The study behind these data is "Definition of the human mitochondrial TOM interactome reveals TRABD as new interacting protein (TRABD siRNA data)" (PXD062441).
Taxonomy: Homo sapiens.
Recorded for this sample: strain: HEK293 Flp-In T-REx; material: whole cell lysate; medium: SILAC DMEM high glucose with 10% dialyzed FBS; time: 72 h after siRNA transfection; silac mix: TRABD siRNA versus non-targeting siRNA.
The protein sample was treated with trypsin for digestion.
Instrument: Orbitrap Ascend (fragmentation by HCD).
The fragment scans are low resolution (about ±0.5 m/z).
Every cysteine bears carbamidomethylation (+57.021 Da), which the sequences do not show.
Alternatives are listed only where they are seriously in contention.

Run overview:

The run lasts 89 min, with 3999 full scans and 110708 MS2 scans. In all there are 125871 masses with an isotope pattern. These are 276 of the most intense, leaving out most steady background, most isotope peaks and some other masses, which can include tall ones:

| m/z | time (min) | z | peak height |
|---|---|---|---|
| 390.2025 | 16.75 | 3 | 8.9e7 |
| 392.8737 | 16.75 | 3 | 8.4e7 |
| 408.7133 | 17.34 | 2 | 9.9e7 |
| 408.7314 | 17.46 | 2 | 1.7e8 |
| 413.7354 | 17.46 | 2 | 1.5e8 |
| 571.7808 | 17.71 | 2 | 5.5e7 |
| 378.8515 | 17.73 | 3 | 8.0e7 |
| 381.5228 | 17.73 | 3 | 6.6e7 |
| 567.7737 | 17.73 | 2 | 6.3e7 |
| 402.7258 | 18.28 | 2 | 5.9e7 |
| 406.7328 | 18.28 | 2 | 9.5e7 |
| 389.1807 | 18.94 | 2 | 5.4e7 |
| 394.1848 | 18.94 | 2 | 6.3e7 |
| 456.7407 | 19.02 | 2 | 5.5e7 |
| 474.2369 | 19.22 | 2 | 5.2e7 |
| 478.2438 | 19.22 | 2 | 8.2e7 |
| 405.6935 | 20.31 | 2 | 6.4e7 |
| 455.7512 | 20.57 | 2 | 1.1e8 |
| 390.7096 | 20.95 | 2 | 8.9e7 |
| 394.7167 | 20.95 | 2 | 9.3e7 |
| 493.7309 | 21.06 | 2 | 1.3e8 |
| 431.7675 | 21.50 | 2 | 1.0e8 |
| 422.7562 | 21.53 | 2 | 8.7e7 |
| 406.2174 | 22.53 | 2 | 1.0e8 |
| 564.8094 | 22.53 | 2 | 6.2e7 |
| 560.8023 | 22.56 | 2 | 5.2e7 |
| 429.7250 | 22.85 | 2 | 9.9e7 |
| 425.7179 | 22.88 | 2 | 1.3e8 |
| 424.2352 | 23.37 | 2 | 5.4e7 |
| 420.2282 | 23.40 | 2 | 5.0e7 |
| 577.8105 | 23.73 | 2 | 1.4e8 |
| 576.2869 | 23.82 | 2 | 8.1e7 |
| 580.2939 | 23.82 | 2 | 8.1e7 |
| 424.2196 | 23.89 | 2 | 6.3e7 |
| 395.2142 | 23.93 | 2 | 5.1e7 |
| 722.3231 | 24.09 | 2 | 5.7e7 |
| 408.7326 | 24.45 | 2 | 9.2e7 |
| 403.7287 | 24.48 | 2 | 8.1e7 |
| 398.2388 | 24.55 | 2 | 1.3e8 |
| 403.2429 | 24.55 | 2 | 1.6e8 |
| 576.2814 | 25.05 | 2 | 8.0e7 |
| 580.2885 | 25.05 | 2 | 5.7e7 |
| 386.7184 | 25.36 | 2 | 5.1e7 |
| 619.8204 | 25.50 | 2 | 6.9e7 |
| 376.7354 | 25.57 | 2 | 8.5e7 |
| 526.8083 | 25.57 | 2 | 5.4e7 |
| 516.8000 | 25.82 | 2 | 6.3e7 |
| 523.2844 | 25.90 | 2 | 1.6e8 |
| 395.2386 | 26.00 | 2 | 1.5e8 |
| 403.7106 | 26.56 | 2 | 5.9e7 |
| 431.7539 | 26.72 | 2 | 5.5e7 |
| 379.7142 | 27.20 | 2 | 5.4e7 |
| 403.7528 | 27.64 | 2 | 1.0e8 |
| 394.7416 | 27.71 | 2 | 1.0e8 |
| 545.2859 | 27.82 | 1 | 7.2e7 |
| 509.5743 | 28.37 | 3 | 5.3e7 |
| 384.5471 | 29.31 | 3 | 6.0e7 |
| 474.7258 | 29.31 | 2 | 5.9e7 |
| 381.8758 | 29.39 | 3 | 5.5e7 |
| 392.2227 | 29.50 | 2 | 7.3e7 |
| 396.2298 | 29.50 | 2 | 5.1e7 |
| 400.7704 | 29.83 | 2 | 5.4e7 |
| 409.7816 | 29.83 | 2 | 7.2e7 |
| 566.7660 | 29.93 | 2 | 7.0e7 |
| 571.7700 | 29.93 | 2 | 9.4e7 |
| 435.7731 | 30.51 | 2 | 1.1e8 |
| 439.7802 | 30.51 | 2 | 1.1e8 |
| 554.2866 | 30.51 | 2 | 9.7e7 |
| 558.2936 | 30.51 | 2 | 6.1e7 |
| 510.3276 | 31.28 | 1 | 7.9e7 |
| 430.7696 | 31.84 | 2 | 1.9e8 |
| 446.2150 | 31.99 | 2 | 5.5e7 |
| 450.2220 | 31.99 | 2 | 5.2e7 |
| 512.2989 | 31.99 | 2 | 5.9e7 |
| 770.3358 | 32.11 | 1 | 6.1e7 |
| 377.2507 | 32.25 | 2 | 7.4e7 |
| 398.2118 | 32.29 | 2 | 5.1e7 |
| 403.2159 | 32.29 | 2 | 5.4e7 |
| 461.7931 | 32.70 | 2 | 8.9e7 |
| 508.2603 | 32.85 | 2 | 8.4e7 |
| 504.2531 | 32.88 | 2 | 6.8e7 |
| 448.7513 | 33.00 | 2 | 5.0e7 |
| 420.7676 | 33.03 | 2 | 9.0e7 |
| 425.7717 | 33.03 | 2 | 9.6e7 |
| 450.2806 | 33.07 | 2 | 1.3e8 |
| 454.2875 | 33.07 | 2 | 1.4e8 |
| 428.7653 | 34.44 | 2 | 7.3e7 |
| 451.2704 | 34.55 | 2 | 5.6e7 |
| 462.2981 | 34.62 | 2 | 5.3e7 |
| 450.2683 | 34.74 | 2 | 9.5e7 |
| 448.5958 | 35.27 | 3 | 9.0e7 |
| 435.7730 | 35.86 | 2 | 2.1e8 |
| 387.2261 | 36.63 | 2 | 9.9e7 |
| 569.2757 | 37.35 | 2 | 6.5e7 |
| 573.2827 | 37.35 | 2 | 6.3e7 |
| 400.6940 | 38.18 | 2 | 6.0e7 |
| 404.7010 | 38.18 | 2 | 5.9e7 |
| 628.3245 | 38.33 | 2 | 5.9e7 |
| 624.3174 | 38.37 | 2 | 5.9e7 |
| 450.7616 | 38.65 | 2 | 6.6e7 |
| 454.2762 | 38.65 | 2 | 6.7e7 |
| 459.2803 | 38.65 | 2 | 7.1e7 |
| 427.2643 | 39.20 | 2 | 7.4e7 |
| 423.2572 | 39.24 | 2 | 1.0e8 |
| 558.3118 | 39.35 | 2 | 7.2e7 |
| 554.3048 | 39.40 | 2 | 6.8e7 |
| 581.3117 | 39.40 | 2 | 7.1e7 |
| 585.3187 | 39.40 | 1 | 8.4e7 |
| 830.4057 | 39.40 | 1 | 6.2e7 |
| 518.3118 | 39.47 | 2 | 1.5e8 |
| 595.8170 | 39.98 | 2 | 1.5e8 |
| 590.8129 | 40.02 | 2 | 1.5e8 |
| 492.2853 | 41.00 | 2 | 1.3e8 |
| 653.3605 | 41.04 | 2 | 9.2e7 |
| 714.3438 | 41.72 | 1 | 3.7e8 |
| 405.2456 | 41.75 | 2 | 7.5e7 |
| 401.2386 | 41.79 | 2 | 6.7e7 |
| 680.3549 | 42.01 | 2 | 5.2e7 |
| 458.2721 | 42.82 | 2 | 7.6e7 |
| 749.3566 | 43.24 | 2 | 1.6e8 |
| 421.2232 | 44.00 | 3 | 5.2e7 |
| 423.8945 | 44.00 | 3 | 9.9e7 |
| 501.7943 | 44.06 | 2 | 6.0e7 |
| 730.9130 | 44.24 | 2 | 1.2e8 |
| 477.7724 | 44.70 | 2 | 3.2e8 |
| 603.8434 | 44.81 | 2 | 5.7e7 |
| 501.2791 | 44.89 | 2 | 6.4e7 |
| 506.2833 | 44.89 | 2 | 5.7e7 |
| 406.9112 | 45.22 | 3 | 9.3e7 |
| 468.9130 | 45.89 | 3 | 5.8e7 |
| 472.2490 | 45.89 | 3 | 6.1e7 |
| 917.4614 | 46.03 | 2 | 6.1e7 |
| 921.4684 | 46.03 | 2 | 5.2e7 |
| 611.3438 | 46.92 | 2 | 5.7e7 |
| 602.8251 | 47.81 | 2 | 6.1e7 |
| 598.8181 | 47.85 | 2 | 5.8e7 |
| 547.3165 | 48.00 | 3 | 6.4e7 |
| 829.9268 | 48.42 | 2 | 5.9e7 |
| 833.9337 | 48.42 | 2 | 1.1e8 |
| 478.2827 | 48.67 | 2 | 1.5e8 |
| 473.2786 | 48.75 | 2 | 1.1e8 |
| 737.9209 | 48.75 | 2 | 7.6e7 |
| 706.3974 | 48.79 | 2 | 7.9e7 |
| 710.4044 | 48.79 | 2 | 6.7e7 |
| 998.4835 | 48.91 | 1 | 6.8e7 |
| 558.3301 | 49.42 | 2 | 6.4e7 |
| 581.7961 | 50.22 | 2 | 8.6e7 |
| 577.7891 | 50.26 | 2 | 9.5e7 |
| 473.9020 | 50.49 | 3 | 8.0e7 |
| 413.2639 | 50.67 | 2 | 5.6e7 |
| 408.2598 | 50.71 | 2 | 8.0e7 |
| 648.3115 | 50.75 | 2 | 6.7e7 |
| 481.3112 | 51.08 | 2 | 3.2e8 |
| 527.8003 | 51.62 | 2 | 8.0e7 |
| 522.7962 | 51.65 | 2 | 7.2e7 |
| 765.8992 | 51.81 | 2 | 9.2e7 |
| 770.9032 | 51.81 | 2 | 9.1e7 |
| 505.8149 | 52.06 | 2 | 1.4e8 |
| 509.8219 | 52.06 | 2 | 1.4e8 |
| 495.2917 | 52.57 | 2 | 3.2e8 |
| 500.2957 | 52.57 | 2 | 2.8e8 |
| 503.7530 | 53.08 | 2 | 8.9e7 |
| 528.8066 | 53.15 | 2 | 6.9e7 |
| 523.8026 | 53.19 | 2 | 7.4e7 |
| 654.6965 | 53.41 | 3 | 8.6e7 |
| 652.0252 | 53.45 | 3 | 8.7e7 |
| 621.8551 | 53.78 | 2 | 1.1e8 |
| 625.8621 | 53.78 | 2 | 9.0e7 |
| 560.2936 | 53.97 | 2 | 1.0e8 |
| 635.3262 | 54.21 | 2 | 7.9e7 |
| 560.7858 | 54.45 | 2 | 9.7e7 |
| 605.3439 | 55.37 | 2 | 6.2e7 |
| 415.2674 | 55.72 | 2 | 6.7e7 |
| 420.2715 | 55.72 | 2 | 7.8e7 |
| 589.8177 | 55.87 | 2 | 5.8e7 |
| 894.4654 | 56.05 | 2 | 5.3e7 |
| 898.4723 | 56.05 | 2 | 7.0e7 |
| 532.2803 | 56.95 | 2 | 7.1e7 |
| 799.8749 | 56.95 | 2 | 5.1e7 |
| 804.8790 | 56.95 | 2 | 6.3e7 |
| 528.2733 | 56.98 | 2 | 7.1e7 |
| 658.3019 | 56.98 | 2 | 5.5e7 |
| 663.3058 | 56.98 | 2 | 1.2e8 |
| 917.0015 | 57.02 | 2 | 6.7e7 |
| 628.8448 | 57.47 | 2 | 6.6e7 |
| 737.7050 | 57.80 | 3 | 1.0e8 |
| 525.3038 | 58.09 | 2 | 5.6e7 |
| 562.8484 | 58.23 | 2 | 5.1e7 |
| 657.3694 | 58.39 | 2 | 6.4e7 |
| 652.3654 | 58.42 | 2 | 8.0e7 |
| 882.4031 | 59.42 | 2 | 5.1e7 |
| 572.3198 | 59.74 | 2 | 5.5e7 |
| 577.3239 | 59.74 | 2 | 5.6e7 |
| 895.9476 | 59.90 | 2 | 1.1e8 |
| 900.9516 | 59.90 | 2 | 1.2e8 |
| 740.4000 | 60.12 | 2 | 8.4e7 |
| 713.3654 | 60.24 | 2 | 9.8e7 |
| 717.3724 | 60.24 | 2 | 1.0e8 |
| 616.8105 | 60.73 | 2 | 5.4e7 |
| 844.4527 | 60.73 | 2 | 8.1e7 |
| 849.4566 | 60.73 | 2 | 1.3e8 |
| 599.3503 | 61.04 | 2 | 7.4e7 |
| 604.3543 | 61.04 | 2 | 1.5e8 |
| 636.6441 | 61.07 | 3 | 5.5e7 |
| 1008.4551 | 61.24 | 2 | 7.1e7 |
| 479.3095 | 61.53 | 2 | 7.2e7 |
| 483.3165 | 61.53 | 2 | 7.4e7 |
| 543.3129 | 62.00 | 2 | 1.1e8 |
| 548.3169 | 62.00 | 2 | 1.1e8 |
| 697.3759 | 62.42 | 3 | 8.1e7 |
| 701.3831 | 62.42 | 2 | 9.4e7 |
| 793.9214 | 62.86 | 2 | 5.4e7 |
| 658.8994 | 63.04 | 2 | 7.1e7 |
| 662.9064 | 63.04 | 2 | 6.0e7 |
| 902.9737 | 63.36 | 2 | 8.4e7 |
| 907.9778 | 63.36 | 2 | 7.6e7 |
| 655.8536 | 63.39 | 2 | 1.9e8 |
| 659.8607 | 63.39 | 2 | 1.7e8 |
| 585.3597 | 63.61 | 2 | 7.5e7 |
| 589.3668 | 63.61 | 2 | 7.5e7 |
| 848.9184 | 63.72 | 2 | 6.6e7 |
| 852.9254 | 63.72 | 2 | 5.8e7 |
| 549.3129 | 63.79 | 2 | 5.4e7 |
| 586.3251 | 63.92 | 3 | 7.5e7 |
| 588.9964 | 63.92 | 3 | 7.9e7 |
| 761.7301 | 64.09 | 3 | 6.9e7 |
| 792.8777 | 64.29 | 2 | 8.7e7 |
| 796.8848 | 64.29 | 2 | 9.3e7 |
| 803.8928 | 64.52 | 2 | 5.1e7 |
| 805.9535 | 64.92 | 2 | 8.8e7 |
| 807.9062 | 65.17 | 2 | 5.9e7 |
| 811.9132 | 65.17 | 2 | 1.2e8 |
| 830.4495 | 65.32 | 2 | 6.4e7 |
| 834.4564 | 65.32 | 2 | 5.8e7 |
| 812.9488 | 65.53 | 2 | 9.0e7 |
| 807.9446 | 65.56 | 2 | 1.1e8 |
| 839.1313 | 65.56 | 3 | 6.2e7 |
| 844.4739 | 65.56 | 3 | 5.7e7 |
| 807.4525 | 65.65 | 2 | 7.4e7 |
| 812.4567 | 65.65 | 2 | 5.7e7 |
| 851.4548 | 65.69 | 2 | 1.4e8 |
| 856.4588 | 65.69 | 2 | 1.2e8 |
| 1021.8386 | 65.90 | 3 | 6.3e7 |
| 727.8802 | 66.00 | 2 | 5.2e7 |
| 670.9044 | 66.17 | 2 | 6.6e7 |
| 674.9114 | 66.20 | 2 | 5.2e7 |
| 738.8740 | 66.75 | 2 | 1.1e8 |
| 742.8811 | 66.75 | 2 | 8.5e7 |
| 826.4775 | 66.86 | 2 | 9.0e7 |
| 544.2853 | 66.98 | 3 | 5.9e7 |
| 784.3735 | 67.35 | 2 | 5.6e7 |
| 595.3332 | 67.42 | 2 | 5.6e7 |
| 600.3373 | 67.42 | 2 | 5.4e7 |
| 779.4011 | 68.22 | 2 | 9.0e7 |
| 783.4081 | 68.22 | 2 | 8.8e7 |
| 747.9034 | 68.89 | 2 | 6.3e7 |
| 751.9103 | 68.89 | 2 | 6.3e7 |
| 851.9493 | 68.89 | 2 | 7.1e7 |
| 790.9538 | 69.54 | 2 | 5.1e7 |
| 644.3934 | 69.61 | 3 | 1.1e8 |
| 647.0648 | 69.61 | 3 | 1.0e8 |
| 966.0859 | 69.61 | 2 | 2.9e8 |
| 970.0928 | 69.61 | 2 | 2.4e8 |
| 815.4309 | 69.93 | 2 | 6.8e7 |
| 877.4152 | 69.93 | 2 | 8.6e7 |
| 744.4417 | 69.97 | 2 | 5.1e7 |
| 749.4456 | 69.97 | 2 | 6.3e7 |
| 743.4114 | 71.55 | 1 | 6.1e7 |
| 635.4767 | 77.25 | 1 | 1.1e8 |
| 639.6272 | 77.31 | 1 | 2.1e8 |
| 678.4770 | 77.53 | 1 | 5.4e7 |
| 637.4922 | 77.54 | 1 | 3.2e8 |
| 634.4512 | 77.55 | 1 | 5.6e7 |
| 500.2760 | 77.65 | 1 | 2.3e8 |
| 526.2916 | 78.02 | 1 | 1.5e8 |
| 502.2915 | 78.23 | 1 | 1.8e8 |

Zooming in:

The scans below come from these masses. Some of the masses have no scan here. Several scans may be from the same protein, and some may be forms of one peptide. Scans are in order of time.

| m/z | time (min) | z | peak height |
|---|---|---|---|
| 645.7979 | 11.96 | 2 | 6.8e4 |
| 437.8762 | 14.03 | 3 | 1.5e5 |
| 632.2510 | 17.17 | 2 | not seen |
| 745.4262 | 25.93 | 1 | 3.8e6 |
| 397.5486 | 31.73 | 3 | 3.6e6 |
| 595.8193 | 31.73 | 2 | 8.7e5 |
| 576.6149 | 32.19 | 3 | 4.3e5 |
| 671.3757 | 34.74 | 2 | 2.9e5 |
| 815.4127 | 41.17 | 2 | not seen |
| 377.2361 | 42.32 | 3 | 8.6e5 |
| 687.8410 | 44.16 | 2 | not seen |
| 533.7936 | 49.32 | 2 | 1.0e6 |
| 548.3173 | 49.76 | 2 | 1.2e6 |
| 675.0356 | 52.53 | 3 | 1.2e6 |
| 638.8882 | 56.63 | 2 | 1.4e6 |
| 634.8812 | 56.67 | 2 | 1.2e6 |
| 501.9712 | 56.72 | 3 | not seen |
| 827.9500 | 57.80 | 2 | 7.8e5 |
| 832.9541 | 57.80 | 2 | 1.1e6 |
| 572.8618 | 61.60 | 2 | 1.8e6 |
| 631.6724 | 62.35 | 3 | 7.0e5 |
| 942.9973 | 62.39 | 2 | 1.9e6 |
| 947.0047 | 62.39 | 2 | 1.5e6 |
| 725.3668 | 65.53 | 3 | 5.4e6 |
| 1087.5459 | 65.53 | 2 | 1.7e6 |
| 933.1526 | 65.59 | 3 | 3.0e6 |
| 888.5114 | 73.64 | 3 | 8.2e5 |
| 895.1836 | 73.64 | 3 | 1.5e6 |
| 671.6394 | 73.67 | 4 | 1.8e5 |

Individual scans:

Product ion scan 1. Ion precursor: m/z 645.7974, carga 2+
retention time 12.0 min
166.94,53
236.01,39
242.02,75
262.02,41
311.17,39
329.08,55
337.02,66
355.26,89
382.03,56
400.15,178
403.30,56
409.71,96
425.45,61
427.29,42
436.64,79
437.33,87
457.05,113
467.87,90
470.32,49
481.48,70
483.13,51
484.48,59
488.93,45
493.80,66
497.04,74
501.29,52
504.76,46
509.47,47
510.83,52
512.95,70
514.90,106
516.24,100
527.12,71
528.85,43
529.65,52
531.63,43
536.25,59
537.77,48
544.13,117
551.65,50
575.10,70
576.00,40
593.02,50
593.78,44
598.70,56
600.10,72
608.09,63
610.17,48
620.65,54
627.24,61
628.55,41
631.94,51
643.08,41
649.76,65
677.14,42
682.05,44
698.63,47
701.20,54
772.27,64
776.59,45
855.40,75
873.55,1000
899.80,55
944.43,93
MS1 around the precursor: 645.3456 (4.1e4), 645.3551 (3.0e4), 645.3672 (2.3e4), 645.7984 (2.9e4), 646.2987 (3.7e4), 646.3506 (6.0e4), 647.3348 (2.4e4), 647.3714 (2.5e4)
Proposed peptides:
- SDGSAPSTSTASSK[+8.0142]	99%
From: RNA-binding protein 15 (RBM15, Q96T37)
Peak annotations: y(5) at 501.29, y(9) at 873.55, y(9)^2 at 437.33, y(10) at 944.43, y(11)^2 at 516.24, b(6) at 514.90, y(3)-H2O at 311.17, y(9)-H2O at 855.40, b(6)-H2O at 497.04, b(9)-H2O at 772.27, y(4) or b(5)-H2O at 400.15

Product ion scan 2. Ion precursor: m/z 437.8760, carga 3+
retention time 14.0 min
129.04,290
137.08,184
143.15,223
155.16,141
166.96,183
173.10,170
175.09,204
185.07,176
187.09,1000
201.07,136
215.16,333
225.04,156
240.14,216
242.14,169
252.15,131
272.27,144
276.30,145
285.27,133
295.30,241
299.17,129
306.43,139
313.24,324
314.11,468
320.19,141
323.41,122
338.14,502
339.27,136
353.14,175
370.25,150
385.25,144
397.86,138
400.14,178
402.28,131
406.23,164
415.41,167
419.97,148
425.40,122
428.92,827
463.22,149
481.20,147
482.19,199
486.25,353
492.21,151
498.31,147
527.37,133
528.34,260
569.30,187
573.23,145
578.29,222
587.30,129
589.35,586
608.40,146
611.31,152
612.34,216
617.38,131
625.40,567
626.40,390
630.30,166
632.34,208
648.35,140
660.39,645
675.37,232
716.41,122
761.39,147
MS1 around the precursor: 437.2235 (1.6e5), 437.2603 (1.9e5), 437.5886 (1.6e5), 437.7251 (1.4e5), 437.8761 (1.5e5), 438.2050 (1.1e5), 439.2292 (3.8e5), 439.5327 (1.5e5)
Proposed peptides:
- ISHLSGSGSGDER[+10.0083]	99%
From: RNA-binding protein 15 (RBM15, Q96T37)
Peak annotations: y(1) at 185.07, y(2) at 314.11, y(3) at 428.92, y(3)^2 at 215.16, y(4) at 486.25, y(5) at 573.23, y(6) at 630.30, b(2) at 201.07, b(3) at 338.14, b(8)^2 at 370.25, a(2) at 173.10

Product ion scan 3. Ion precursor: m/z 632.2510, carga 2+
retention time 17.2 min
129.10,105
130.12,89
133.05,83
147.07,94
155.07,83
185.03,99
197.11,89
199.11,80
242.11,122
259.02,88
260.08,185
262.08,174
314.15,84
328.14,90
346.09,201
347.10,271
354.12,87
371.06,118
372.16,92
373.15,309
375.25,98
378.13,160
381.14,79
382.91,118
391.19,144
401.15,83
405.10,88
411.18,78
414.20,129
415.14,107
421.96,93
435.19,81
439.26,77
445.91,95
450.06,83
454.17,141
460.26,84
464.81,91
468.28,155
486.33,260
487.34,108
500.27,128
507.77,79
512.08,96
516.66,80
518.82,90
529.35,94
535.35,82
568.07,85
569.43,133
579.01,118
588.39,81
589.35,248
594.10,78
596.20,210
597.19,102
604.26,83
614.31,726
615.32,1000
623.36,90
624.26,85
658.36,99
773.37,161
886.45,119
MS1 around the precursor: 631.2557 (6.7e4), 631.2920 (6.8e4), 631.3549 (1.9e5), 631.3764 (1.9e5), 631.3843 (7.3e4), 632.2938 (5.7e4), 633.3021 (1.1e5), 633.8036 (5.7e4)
Proposed peptides:
- CGCLDEDTQR[+10.0083]	90%
From: Epiplakin (EPPK1, P58107)
Peak annotations: y(1) at 185.03, y(3) at 414.20, y(4) at 529.35, y(5) at 658.36, y(6) at 773.37, y(7) at 886.45, b(3) at 378.13, a(1) at 133.05, precursor-H2O^2 at 623.36

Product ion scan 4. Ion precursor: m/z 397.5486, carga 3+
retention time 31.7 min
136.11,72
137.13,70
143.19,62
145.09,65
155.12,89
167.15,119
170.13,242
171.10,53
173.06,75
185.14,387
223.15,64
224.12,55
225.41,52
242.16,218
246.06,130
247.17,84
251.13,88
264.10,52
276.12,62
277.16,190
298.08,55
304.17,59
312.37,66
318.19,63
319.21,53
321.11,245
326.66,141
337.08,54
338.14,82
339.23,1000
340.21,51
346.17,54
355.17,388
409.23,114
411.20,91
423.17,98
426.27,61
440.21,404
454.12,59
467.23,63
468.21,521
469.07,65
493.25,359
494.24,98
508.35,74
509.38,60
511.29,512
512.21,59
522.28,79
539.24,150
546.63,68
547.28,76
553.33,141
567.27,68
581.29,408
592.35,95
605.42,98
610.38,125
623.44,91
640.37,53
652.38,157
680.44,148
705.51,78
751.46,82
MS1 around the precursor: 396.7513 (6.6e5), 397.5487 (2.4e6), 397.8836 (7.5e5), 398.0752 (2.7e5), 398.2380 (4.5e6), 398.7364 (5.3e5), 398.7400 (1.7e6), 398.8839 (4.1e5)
Proposed peptides:
- GCHLLVATPGR[+10.0083]	99%
From: ATP-dependent RNA helicase DDX3X (DDX3X, O00571) (or a close relative)
Peak annotations: y(1) at 185.14, y(2) at 242.16, y(3) at 339.23, y(3)^2 at 170.13, y(4) at 440.21, y(5) at 511.29, y(6) at 610.38, y(10)^2 at 567.27, b(3) at 355.17, b(4) at 468.21, b(5) at 581.29, b(6) at 680.44, b(7) at 751.46, y(1)-H2O at 167.15, y(3)-H2O at 321.11, y(6)-H2O at 592.35, b(3)-H2O at 337.08, b(4) iso1 at 469.07, y(5) iso1 at 512.21

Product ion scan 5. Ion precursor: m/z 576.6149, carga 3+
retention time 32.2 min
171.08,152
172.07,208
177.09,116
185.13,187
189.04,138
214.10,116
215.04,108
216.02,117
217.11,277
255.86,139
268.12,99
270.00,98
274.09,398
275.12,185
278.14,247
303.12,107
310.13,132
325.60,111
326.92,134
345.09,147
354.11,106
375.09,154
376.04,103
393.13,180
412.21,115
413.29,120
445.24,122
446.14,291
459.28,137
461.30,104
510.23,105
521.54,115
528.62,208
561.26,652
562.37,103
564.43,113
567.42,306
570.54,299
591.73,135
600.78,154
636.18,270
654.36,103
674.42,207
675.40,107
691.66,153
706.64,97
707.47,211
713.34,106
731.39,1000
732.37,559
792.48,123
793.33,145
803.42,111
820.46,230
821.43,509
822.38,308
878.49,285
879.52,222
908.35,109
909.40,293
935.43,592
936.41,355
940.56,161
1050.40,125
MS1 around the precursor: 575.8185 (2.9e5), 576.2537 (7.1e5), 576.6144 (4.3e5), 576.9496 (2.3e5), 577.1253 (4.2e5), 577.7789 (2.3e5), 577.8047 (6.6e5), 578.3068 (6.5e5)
Proposed peptides:
- QLSQAGSFSDGTHGGLR[+10.0083]	99%
From: Epiplakin (EPPK1, P58107)
Peak annotations: y(1) at 185.13, y(4) at 412.21, y(7) at 707.47, y(9) at 909.40, y(12)^2 at 600.78, b(5)-H2O at 510.23, b(7)-H2O at 654.36, a(2) at 214.10

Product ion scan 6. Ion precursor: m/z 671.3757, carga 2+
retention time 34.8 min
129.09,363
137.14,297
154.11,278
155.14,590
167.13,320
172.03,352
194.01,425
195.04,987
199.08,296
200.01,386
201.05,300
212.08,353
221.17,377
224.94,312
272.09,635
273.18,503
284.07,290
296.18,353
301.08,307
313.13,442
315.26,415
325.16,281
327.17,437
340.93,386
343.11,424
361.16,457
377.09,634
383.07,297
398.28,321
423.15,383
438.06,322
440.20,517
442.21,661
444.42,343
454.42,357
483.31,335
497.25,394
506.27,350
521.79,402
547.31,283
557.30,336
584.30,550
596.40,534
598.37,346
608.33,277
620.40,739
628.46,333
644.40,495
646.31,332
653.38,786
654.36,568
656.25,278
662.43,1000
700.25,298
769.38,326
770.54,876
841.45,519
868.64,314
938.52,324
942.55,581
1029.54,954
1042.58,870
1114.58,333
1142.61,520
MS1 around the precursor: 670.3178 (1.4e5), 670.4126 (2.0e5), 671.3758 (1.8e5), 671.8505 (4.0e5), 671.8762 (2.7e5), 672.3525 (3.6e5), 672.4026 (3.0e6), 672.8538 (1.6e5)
Proposed peptides:
- QALSTATATVSVGK[+8.0142]	99%
From: Epiplakin (EPPK1, P58107)
Peak annotations: y(1) at 155.14, y(2) at 212.08, y(4) at 398.28, y(5) at 497.25, y(6) at 598.37, y(8) at 770.54, y(9) at 841.45, y(10) at 942.55, y(11) at 1029.54, y(12) at 1142.61, b(2) at 200.01, b(3) at 313.13, y(1)-H2O at 137.14, b(3)-NH3 at 296.18, b(4)-NH3 at 383.07, b(7)-NH3 at 656.25, a(2) at 172.03, precursor-H2O^2 at 662.43

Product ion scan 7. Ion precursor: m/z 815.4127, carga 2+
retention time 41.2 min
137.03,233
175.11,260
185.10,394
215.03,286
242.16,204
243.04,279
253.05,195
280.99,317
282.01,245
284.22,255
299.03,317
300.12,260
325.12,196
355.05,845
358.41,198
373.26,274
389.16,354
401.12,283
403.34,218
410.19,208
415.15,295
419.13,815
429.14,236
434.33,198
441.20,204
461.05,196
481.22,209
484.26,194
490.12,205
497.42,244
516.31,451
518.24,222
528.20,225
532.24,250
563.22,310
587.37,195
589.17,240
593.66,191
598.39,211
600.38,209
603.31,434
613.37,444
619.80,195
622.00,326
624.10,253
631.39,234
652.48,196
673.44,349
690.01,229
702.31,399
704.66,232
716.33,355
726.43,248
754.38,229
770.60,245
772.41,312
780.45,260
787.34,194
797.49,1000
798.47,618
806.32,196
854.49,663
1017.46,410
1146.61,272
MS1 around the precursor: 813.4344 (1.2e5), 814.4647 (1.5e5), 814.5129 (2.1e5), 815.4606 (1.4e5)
Proposed peptides:
- ELIQEYGAQSGGLEK[+8.0142]	99%
From: Epiplakin (EPPK1, P58107)
Peak annotations: y(2) at 284.22, y(6) at 598.39, y(7) at 726.43, y(8) at 797.49, y(9) at 854.49, y(10) at 1017.46, y(11) at 1146.61, b(2) at 243.04, b(4) at 484.26, b(5) at 613.37, y(8)-NH3 at 780.45, precursor-H2O^2 at 806.32, y(8) iso1 at 798.47

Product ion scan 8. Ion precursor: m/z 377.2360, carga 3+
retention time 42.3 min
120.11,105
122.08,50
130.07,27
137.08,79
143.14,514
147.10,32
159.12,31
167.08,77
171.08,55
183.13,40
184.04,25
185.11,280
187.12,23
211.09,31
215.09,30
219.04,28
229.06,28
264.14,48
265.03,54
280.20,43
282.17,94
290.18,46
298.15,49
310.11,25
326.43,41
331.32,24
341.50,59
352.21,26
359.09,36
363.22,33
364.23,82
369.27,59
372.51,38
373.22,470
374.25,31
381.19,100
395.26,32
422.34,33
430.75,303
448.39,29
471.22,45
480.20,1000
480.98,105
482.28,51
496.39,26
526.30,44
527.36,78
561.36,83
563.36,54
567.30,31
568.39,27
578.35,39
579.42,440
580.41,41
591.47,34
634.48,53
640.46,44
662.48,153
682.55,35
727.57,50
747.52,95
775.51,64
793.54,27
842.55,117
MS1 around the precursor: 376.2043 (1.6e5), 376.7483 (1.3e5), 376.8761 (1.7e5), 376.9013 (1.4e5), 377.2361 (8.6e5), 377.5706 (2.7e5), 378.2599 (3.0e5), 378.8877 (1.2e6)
Proposed peptides:
- GLVDR[+10.0083]PLALR[+10.0083]	99%
From: Epiplakin (EPPK1, P58107)
Peak annotations: y(1) at 185.11, y(2) at 298.15, y(3) at 369.27, y(4) at 482.28, y(5) at 579.42, y(5)^2 at 290.18, y(6)^2 at 373.22, y(7)^2 at 430.75, y(8)^2 at 480.20, b(2) at 171.08, b(7)^2 at 381.19, y(7)-H2O at 842.55, a(2) at 143.14, y(5) iso1 at 580.41

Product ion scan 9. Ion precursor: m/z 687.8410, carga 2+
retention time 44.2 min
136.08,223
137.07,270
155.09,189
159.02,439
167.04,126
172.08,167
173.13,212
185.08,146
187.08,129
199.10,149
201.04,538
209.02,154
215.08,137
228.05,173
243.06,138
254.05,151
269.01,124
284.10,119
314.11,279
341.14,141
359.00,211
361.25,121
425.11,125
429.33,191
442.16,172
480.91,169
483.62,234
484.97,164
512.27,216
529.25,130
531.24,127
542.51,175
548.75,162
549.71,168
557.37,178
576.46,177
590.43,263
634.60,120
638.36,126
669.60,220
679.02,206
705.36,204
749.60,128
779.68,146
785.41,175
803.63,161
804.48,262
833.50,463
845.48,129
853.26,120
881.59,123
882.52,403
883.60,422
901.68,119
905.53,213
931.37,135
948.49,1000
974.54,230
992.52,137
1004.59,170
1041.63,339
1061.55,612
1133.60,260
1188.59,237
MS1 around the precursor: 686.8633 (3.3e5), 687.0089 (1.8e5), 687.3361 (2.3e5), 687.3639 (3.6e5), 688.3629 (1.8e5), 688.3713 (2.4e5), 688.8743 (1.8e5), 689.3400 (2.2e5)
Proposed peptides:
- AEIIDQDLYER[+10.0083]	99%
From: Epiplakin (EPPK1, P58107)
Peak annotations: y(1) at 185.08, y(4) at 590.43, y(5) at 705.36, y(6) at 833.50, y(7) at 948.49, y(8) at 1061.55, y(8)^2 at 531.24, b(2) at 201.04, b(7) at 785.41, a(2) at 173.13, y(2) or b(3) at 314.11, precursor-H2O^2 at 679.02, imm(Y) at 136.08

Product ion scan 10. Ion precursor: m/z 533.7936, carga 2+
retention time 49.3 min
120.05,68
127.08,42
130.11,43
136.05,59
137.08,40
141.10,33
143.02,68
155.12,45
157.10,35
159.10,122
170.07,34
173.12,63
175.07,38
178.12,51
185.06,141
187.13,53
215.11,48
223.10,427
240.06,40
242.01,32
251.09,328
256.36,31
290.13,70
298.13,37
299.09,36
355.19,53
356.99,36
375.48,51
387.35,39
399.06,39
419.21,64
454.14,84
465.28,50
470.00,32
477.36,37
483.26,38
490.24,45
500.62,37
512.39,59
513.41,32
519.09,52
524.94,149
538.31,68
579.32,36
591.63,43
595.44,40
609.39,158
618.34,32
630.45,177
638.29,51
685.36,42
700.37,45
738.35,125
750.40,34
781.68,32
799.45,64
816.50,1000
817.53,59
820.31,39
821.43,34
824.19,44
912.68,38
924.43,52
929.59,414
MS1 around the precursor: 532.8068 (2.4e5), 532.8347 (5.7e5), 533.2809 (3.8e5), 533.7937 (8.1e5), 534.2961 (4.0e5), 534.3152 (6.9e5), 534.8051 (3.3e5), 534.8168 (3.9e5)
Proposed peptides:
- HLWFQGIR[+10.0083]	99%
From: Epiplakin (EPPK1, P58107)
Peak annotations: y(1) at 185.06, y(2) at 298.13, y(3) at 355.19, y(4) at 483.26, y(5) at 630.45, y(6) at 816.50, y(7) at 929.59, b(2) at 251.09, y(6)-NH3 at 799.45, b(3)-H2O at 419.21, a(2) at 223.10, precursor-H2O^2 at 524.94, imm(F) at 120.05, imm(W) at 159.10, y(6) iso1 at 817.53

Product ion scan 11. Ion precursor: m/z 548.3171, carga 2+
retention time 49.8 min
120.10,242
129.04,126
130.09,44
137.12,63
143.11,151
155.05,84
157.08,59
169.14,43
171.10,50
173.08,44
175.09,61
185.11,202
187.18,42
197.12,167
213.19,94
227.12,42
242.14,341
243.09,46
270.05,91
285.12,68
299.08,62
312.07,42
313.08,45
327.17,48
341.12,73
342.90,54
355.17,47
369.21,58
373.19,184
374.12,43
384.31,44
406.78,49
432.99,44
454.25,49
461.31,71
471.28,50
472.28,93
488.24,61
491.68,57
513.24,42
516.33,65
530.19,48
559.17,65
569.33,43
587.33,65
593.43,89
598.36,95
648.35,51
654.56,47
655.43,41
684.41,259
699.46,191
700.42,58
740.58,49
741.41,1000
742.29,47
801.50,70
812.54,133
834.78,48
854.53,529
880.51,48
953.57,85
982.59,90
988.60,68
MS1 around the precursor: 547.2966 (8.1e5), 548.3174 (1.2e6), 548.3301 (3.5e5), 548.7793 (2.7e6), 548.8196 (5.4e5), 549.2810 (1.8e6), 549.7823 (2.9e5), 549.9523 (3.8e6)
Proposed peptides:
- AAVIGPDVFAK[+8.0142]	99%
From: Epiplakin (EPPK1, P58107)
Peak annotations: y(1) at 155.05, y(3) at 373.19, y(4) at 472.28, y(5) at 587.33, y(6) at 684.41, y(7) at 741.41, y(8) at 854.53, y(9) at 953.57, b(2) at 143.11, b(3) at 242.14, y(1)-H2O at 137.12, y(4)-H2O at 454.25, y(5)-H2O at 569.33, a(4) at 327.17, a(5) at 384.31, imm(F) at 120.10, y(3) iso1 at 374.12, y(7) iso1 at 742.29

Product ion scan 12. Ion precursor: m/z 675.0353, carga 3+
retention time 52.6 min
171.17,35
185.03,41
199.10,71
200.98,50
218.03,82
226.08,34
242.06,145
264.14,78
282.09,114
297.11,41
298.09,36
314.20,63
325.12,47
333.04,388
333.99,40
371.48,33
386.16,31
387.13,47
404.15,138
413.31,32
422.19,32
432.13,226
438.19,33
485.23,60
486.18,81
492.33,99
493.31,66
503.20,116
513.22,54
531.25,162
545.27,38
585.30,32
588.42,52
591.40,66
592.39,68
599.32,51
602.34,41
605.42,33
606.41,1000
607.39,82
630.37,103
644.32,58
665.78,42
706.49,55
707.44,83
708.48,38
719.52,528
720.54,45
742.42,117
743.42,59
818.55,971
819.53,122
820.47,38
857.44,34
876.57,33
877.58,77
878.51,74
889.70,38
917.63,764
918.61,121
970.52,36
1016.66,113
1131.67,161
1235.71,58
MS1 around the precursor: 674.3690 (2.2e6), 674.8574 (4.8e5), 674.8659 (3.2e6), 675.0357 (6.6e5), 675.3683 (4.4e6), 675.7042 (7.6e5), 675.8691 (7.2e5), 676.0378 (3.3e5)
Proposed peptides: unknown

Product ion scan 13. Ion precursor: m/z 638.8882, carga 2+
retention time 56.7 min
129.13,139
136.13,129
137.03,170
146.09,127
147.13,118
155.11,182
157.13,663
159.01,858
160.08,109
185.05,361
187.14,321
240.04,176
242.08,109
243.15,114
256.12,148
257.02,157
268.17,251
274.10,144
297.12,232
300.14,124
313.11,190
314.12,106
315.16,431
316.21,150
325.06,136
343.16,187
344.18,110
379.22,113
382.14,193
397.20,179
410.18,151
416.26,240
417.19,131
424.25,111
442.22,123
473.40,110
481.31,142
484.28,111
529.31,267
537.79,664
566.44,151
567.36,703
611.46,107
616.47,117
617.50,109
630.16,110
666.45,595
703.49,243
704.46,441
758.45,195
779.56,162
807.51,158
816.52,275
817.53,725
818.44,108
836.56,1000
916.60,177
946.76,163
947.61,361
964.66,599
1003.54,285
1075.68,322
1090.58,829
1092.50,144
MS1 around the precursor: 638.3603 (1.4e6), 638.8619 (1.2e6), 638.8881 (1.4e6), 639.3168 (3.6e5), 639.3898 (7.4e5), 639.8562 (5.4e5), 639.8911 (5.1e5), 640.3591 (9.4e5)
Proposed peptides:
- ALQQGLVGLELK[+8.0142]	99%
From: Epiplakin (EPPK1, P58107)
Peak annotations: y(1) at 155.11, y(2) at 268.17, y(3) at 397.20, y(5) at 567.36, y(6) at 666.45, y(7) at 779.56, y(8) at 836.56, y(9) at 964.66, b(2) at 185.05, b(3) at 313.11, b(6) at 611.46, y(1)-H2O at 137.03, y(3)-H2O at 379.22, y(9)-NH3 at 947.61, b(4)-NH3 at 424.25, b(5)-NH3 at 481.31, a(2) at 157.13, precursor-H2O^2 at 630.16

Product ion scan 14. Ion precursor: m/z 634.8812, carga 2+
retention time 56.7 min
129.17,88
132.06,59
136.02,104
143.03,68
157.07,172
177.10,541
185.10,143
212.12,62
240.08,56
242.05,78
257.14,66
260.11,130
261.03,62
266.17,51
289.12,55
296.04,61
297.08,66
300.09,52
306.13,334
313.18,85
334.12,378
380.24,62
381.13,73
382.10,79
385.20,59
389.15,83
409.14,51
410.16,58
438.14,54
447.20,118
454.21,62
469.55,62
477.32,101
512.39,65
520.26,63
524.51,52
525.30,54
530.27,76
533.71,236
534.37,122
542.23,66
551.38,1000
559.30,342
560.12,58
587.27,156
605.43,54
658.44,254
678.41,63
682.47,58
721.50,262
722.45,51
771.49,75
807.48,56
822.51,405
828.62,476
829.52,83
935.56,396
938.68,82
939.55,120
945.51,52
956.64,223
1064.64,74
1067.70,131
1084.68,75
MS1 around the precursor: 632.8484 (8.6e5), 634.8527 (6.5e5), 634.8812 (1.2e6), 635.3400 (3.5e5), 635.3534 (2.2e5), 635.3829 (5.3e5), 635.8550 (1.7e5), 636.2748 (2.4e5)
Relative to scan 13, the neutral mass is about 8.01 Da lighter. Recurring here: that scan's b(2) and b(3). Moved by the same mass: that scan's y(2) to 260.11, y(3) to 389.15, y(5) to 559.30, y(6) to 658.44, y(7) to 771.49.
Proposed peptides:
- ALQQGLVGLELK	99%
From: Epiplakin (EPPK1, P58107)
Peak annotations: y(2) at 260.11, y(3) at 389.15, y(5) at 559.30, y(6) at 658.44, y(7) at 771.49, y(8) at 828.62, y(9) at 956.64, y(10) at 1084.68, b(2) at 185.10, b(3) at 313.18, y(1)-H2O at 129.17, y(5)-NH3 at 542.23, y(9)-NH3 at 939.55, y(10)-NH3 at 1067.70, a(2) at 157.07, a(7) at 682.47, y(5) iso1 at 560.12, y(8) iso1 at 829.52

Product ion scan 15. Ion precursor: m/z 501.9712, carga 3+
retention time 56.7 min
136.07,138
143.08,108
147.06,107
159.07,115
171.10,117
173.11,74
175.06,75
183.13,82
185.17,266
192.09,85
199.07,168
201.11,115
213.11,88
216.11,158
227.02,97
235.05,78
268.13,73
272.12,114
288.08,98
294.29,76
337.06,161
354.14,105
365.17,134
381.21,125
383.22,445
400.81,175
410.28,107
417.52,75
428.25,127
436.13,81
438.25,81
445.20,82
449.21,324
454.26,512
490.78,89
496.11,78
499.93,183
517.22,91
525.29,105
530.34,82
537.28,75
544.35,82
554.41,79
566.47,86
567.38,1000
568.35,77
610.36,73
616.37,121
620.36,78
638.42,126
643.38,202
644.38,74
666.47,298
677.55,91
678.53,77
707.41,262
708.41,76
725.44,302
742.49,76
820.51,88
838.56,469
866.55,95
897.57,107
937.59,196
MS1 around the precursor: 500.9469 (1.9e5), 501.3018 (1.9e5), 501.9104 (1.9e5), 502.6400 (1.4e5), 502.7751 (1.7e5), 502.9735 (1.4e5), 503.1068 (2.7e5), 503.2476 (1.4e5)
Proposed peptides:
- K[+8.0142]QYPISLVLAPTR[+10.0083]	99%
From: ATP-dependent RNA helicase DDX3X (DDX3X, O00571) (or a close relative)
Peak annotations: y(1) at 185.17, y(3) at 383.22, y(4) at 454.26, y(5) at 567.38, y(6) at 666.47, y(8) at 866.55, b(3) at 428.25, b(4) at 525.29, b(5) at 638.42, b(6) at 725.44, b(7) at 838.56, b(8) at 937.59, y(2)-H2O at 268.13, b(3)-H2O at 410.28, b(6)-H2O at 707.41, b(7)-H2O at 820.51, precursor-H2O^3 at 496.11, imm(Y) at 136.07, y(5) iso1 at 568.35

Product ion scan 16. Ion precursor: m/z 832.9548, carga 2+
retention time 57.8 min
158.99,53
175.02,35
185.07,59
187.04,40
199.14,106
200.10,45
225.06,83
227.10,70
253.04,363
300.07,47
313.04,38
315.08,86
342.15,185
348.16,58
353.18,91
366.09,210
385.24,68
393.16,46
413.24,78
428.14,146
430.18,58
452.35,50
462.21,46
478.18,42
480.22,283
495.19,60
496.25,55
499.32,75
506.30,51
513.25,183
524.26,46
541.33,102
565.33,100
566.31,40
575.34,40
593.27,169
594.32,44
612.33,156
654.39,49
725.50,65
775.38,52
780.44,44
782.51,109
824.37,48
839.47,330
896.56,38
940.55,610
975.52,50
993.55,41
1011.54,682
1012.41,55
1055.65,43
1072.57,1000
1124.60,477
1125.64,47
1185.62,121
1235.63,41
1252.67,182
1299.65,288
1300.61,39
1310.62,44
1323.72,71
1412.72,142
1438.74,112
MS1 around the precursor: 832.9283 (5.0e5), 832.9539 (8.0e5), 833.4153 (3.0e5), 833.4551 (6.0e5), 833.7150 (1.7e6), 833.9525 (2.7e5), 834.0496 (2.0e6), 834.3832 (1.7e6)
Proposed peptides:
- LLDAQLATGGLVCPAR[+10.0083]	99%
From: Epiplakin (EPPK1, P58107)
Peak annotations: y(1) at 185.07, y(3) at 353.18, y(4) at 513.25, y(5) at 612.33, y(7) at 782.51, y(8) at 839.47, y(9) at 940.55, y(10) at 1011.54, y(10)^2 at 506.30, y(11) at 1124.60, y(12) at 1252.67, y(13) at 1323.72, y(14) at 1438.74, b(2) at 227.10, b(3) at 342.15, b(4) at 413.24, b(5) at 541.33, b(6) at 654.39, y(4)-H2O at 495.19, y(10)-H2O at 993.55, y(12)-NH3 at 1235.63, b(5)-NH3 at 524.26, a(2) at 199.14, a(4) at 385.24, y(10) iso1 at 1012.41, y(11) iso1 at 1125.64

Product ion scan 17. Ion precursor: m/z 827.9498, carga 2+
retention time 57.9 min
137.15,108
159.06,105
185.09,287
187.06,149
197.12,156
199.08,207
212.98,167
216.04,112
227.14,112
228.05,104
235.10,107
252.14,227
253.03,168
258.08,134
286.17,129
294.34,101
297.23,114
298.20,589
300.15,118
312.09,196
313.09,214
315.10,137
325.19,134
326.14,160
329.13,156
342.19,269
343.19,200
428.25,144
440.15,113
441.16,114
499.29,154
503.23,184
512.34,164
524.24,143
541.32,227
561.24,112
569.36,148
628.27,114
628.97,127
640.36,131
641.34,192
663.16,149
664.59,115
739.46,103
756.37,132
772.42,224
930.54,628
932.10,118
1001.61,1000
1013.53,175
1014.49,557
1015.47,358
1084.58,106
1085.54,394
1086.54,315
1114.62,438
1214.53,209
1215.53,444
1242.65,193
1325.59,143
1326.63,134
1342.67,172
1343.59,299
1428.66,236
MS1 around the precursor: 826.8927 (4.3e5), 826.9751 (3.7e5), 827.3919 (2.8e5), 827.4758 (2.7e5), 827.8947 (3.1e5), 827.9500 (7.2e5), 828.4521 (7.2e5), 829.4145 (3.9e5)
Relative to scan 16, the neutral mass is about 10.01 Da lighter. Recurring here: that scan's b(2), b(3) and b(5). Shifted by that mass: that scan's y(3) to 343.19, y(4) to 503.23, y(7) to 772.42, y(9) to 930.54, y(10) to 1001.61.
Proposed peptides:
- LLDAQLATGGLVCPAR	99%
From: Epiplakin (EPPK1, P58107)
Peak annotations: y(3) at 343.19, y(4) at 503.23, y(7) at 772.42, y(9) at 930.54, y(10) at 1001.61, y(11) at 1114.62, y(12) at 1242.65, y(14) at 1428.66, b(2) at 227.14, b(3) at 342.19, b(5) at 541.32, y(3)-H2O at 325.19, y(3)-NH3 at 326.14, b(5)-NH3 at 524.24, a(2) at 199.08

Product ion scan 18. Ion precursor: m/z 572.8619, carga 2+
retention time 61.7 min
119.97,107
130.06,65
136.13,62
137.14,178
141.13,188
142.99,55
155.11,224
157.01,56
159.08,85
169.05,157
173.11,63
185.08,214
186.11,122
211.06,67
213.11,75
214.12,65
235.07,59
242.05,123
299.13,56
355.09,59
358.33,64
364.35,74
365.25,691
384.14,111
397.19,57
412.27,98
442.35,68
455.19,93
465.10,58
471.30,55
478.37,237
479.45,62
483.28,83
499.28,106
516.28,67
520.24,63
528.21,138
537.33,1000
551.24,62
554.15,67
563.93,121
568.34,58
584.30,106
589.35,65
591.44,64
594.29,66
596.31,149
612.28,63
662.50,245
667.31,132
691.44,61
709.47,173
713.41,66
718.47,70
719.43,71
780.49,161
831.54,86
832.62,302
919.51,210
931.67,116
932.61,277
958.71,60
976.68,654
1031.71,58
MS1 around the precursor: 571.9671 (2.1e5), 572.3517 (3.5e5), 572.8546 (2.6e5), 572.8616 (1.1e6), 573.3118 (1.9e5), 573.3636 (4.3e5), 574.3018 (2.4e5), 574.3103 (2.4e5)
Proposed peptides:
- APGSGLALLPLK[+8.0142]	99%
From: Epiplakin (EPPK1, P58107)
Peak annotations: y(1) at 155.11, y(3) at 365.25, y(4) at 478.37, y(5) at 591.44, y(6) at 662.50, y(8) at 832.62, y(9) at 919.51, y(10) at 976.68, y(11)^2 at 537.33, b(2) at 169.05, b(6) at 483.28, b(7) at 554.15, b(8) at 667.31, b(9) at 780.49, y(1)-H2O at 137.14, y(10)-H2O at 958.71, a(2) at 141.13, precursor-H2O^2 at 563.93, y(4) iso1 at 479.45

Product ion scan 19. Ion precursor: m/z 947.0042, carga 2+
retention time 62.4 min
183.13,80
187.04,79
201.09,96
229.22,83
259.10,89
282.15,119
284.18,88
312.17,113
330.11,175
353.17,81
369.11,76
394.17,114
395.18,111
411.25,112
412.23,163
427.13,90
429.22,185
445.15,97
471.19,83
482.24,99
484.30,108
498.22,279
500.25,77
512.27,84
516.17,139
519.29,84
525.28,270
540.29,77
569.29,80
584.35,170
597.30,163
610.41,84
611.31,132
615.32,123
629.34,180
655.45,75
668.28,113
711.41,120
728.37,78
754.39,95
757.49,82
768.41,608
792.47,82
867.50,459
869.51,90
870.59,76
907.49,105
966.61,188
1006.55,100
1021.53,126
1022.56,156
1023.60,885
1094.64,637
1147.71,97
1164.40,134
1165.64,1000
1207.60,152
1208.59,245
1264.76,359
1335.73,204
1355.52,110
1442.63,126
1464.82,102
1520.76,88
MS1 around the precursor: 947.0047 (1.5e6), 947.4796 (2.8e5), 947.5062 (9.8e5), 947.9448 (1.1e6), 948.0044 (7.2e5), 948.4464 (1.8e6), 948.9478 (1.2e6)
Proposed peptides:
- LSVEEAVAAGVVGGEIQEK[+8.0142]	99%
From: Epiplakin (EPPK1, P58107)
Peak annotations: y(2) at 284.18, y(3) at 412.23, y(4) at 525.28, y(6) at 711.41, y(7) at 768.41, y(8) at 867.50, y(9) at 966.61, y(10) at 1023.60, y(10)^2 at 512.27, y(11) at 1094.64, y(12) at 1165.64, y(13) at 1264.76, y(14) at 1335.73, y(15) at 1464.82, b(2) at 201.09, b(4) at 429.22, b(6) at 629.34, b(7) at 728.37, y(3)-H2O at 394.17, y(10)-NH3 at 1006.55, b(2)-H2O at 183.13, b(3)-H2O at 282.15, b(4)-H2O at 411.25, b(5)-H2O at 540.29, b(6)-H2O at 611.31

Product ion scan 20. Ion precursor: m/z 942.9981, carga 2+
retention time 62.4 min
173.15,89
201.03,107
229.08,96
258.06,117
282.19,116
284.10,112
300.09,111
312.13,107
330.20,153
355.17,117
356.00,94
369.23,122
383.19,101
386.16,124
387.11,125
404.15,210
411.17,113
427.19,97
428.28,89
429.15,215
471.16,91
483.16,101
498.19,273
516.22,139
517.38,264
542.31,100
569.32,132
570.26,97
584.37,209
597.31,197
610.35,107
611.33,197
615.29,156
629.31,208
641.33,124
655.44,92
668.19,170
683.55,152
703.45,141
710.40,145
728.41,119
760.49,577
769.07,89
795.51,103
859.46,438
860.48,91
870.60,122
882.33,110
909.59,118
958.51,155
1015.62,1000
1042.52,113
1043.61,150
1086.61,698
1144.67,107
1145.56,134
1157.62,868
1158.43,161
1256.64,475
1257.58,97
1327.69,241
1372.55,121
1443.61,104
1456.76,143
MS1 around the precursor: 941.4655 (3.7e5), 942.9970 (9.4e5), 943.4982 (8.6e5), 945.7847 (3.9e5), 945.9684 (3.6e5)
Relative to scan 19, the neutral mass is about 8.01 Da lighter. The peaks in common include scan 19's b(2), b(4), b(6) and b(7). Shifted by that mass: that scan's y(3) to 404.15, y(4) to 517.38, y(6) to 703.45, y(7) to 760.49, y(8) to 859.46.
Proposed peptides:
- LSVEEAVAAGVVGGEIQEK	99%
From: Epiplakin (EPPK1, P58107)
Peak annotations: y(3) at 404.15, y(4) at 517.38, y(6) at 703.45, y(7) at 760.49, y(8) at 859.46, y(9) at 958.51, y(10) at 1015.62, y(11) at 1086.61, y(12) at 1157.62, y(13) at 1256.64, y(14) at 1327.69, y(15) at 1456.76, b(2) at 201.03, b(3) at 300.09, b(4) at 429.15, b(6) at 629.31, b(7) at 728.41, b(9) at 870.60, y(3)-H2O at 386.16, b(3)-H2O at 282.19, b(4)-H2O at 411.17, b(6)-H2O at 611.33, b(7)-H2O at 710.40, a(2) at 173.15, y(8) iso1 at 860.48, y(12) iso1 at 1158.43, y(13) iso1 at 1257.58

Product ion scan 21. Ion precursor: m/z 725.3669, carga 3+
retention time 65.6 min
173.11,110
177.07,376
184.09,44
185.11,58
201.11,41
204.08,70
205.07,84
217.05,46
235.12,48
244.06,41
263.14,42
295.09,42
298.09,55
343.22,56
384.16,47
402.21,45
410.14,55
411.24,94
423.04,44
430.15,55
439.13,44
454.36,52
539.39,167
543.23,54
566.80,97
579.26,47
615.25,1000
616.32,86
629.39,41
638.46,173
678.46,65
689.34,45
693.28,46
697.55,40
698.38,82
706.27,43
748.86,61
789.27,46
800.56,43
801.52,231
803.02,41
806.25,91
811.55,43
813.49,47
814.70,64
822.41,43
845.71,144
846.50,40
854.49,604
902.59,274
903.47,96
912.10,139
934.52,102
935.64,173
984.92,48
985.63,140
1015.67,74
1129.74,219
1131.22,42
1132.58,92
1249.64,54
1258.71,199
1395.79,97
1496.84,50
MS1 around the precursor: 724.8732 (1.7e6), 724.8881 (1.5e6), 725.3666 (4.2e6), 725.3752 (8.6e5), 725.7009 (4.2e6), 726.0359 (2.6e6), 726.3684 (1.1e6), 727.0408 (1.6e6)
Proposed peptides:
- GFFDPNTHENLTYVQLLR[+10.0083]	99%
From: Epiplakin (EPPK1, P58107)
Peak annotations: y(1) at 185.11, y(3) at 411.24, y(4) at 539.39, y(5) at 638.46, y(6) at 801.52, y(7) at 902.59, y(8) at 1015.67, y(9) at 1129.74, y(10) at 1258.71, y(11) at 1395.79, y(11)^2 at 698.38, y(12) at 1496.84, y(12)^2 at 748.86, y(13)^2 at 806.25, y(14)^2 at 854.49, y(15)^2 at 912.10, y(16)^2 at 985.63, b(2) at 205.07, y(14)-H2O^2 at 845.71, a(2) at 177.07, y(7) iso1 at 903.47

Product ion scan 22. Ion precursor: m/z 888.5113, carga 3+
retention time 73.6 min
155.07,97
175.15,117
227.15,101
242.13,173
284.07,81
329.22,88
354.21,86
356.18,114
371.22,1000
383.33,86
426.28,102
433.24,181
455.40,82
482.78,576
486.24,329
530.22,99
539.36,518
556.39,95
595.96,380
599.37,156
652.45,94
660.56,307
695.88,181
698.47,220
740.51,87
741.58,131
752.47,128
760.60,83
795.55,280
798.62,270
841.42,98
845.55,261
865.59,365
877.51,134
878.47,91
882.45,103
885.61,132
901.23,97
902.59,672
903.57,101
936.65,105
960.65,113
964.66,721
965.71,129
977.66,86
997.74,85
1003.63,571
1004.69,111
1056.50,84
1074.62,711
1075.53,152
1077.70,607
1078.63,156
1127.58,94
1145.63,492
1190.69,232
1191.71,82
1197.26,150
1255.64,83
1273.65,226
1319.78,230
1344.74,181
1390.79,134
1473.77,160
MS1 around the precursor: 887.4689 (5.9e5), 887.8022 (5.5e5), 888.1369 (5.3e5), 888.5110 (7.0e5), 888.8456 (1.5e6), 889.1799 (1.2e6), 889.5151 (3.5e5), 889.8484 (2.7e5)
Proposed peptides:
- GVLRPGTALVLLEAQAATGFVIDPVR	99%
From: Epiplakin (EPPK1, P58107)
Peak annotations: y(1) at 175.15, y(3) at 371.22, y(4) at 486.24, y(5) at 599.37, y(6) at 698.47, y(7) at 845.55, y(8) at 902.59, y(9) at 1003.63, y(10) at 1074.62, y(11) at 1145.63, y(12) at 1273.65, y(13) at 1344.74, y(14) at 1473.77, b(4) at 426.28, b(8) at 752.47, b(9) at 865.59, b(9)^2 at 433.24, b(10) at 964.66, b(10)^2 at 482.78, b(11) at 1077.70, b(11)^2 at 539.36, b(12) at 1190.69, b(12)^2 at 595.96, b(13) at 1319.78, b(13)^2 at 660.56, b(14) at 1390.79, b(14)^2 at 695.88, b(16)^2 at 795.55, y(3)-NH3 at 354.21, y(10)-H2O at 1056.50, y(11)-H2O at 1127.58, y(12)-H2O at 1255.64, b(19)-H2O^2 at 901.23, a(3) at 242.13, a(10) at 936.65, y(8) iso1 at 903.57, b(10) iso1 at 965.71, y(9) iso1 at 1004.69, y(10) iso1 at 1075.53, b(11) iso1 at 1078.63, b(12) iso1 at 1191.71

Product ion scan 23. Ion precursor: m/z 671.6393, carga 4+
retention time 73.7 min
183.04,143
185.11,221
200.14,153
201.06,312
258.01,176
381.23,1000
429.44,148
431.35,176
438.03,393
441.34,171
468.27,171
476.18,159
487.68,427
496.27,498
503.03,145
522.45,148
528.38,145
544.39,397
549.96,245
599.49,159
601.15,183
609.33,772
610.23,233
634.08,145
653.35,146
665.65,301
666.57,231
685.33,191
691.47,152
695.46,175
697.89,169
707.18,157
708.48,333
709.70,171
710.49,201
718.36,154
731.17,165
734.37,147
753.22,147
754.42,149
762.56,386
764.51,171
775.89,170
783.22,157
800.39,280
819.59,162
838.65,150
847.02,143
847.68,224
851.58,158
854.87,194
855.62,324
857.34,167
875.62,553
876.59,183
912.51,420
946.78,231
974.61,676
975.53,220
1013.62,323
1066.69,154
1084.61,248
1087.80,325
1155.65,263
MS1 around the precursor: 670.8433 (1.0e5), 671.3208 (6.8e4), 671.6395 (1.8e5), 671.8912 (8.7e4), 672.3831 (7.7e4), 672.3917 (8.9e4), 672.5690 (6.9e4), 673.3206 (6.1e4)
Proposed peptides:
- GVLR[+10.0083]PGTALVLLEAQAATGFVIDPVR[+10.0083]	99%
From: Epiplakin (EPPK1, P58107)
Peak annotations: y(1) at 185.11, y(3) at 381.23, y(4) at 496.27, y(5) at 609.33, y(6) at 708.48, y(8) at 912.51, y(9) at 1013.62, y(10) at 1084.61, y(11) at 1155.65, b(7) at 691.47, b(8) at 762.56, b(9) at 875.62, b(10) at 974.61, b(10)^2 at 487.68, b(11) at 1087.80, b(11)^2 at 544.39, b(12)^2 at 601.15, b(13)^2 at 665.65, b(16)^2 at 800.39, y(16)^2 or y(7) at 855.62, y(5) iso1 at 610.23, b(9) iso1 at 876.59, b(10) iso1 at 975.53

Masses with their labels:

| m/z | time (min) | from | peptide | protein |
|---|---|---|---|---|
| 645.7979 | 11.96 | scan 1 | SDGSAPSTSTASSK[+8.0142] | RBM15 |
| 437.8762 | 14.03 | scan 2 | ISHLSGSGSGDER[+10.0083] | RBM15 |
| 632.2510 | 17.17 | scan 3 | CGCLDEDTQR[+10.0083] | EPPK1 |
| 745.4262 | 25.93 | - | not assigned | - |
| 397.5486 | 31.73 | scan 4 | GCHLLVATPGR[+10.0083] | DDX3X (or a close relative) |
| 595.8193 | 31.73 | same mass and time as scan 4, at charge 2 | GCHLLVATPGR[+10.0083] | DDX3X (or a close relative) |
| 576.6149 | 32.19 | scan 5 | QLSQAGSFSDGTHGGLR[+10.0083] | EPPK1 |
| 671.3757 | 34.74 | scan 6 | QALSTATATVSVGK[+8.0142] | EPPK1 |
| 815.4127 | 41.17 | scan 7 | ELIQEYGAQSGGLEK[+8.0142] | EPPK1 |
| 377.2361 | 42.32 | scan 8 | GLVDR[+10.0083]PLALR[+10.0083] | EPPK1 |
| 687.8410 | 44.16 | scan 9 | AEIIDQDLYER[+10.0083] | EPPK1 |
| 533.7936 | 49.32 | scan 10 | HLWFQGIR[+10.0083] | EPPK1 |
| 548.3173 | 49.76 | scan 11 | AAVIGPDVFAK[+8.0142] | EPPK1 |
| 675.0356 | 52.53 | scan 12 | not assigned | - |
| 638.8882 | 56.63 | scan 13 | ALQQGLVGLELK[+8.0142] | EPPK1 |
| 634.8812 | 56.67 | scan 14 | ALQQGLVGLELK | EPPK1 |
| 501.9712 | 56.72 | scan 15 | K[+8.0142]QYPISLVLAPTR[+10.0083] | DDX3X (or a close relative) |
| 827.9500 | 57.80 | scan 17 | LLDAQLATGGLVCPAR | EPPK1 |
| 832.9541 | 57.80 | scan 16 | LLDAQLATGGLVCPAR[+10.0083] | EPPK1 |
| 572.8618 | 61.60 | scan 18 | APGSGLALLPLK[+8.0142] | EPPK1 |
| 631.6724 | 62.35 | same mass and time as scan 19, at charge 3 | LSVEEAVAAGVVGGEIQEK[+8.0142] | EPPK1 |
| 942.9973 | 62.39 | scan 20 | LSVEEAVAAGVVGGEIQEK | EPPK1 |
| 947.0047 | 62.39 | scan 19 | LSVEEAVAAGVVGGEIQEK[+8.0142] | EPPK1 |
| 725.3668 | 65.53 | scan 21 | GFFDPNTHENLTYVQLLR[+10.0083] | EPPK1 |
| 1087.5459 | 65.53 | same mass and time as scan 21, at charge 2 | GFFDPNTHENLTYVQLLR[+10.0083] | EPPK1 |
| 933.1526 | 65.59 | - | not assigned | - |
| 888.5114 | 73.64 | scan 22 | GVLRPGTALVLLEAQAATGFVIDPVR | EPPK1 |
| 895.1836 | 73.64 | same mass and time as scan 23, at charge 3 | GVLR[+10.0083]PGTALVLLEAQAATGFVIDPVR[+10.0083] | EPPK1 |
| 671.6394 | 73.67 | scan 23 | GVLR[+10.0083]PGTALVLLEAQAATGFVIDPVR[+10.0083] | EPPK1 |

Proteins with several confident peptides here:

- Scans 1 and 2: 2 peptides of RNA-binding protein 15 (RBM15, Q96T37). These scans cover residues 204-216 and 749-762 of its 977 residues.
- Scans 3, 5, 6, 7, 8, 9, 10, 11, 13, 14, 16, 17, 18, 19, 20, 21, 22 and 23: 14 peptides of Epiplakin (EPPK1, P58107). These scans cover residues 98-109, 221-232, 384-409, 421-447, 489-502, 575-585, 670-680, 1812-1826, 2171-2178, 2252-2277, 2281-2299 and 2385-2402 of its 5088 residues.
- Scans 4 and 15: 2 peptides of ATP-dependent RNA helicase DDX3X (DDX3X, O00571). These scans cover residues 264-276 and 316-326 of its 662 residues. Each could also come from a close relative.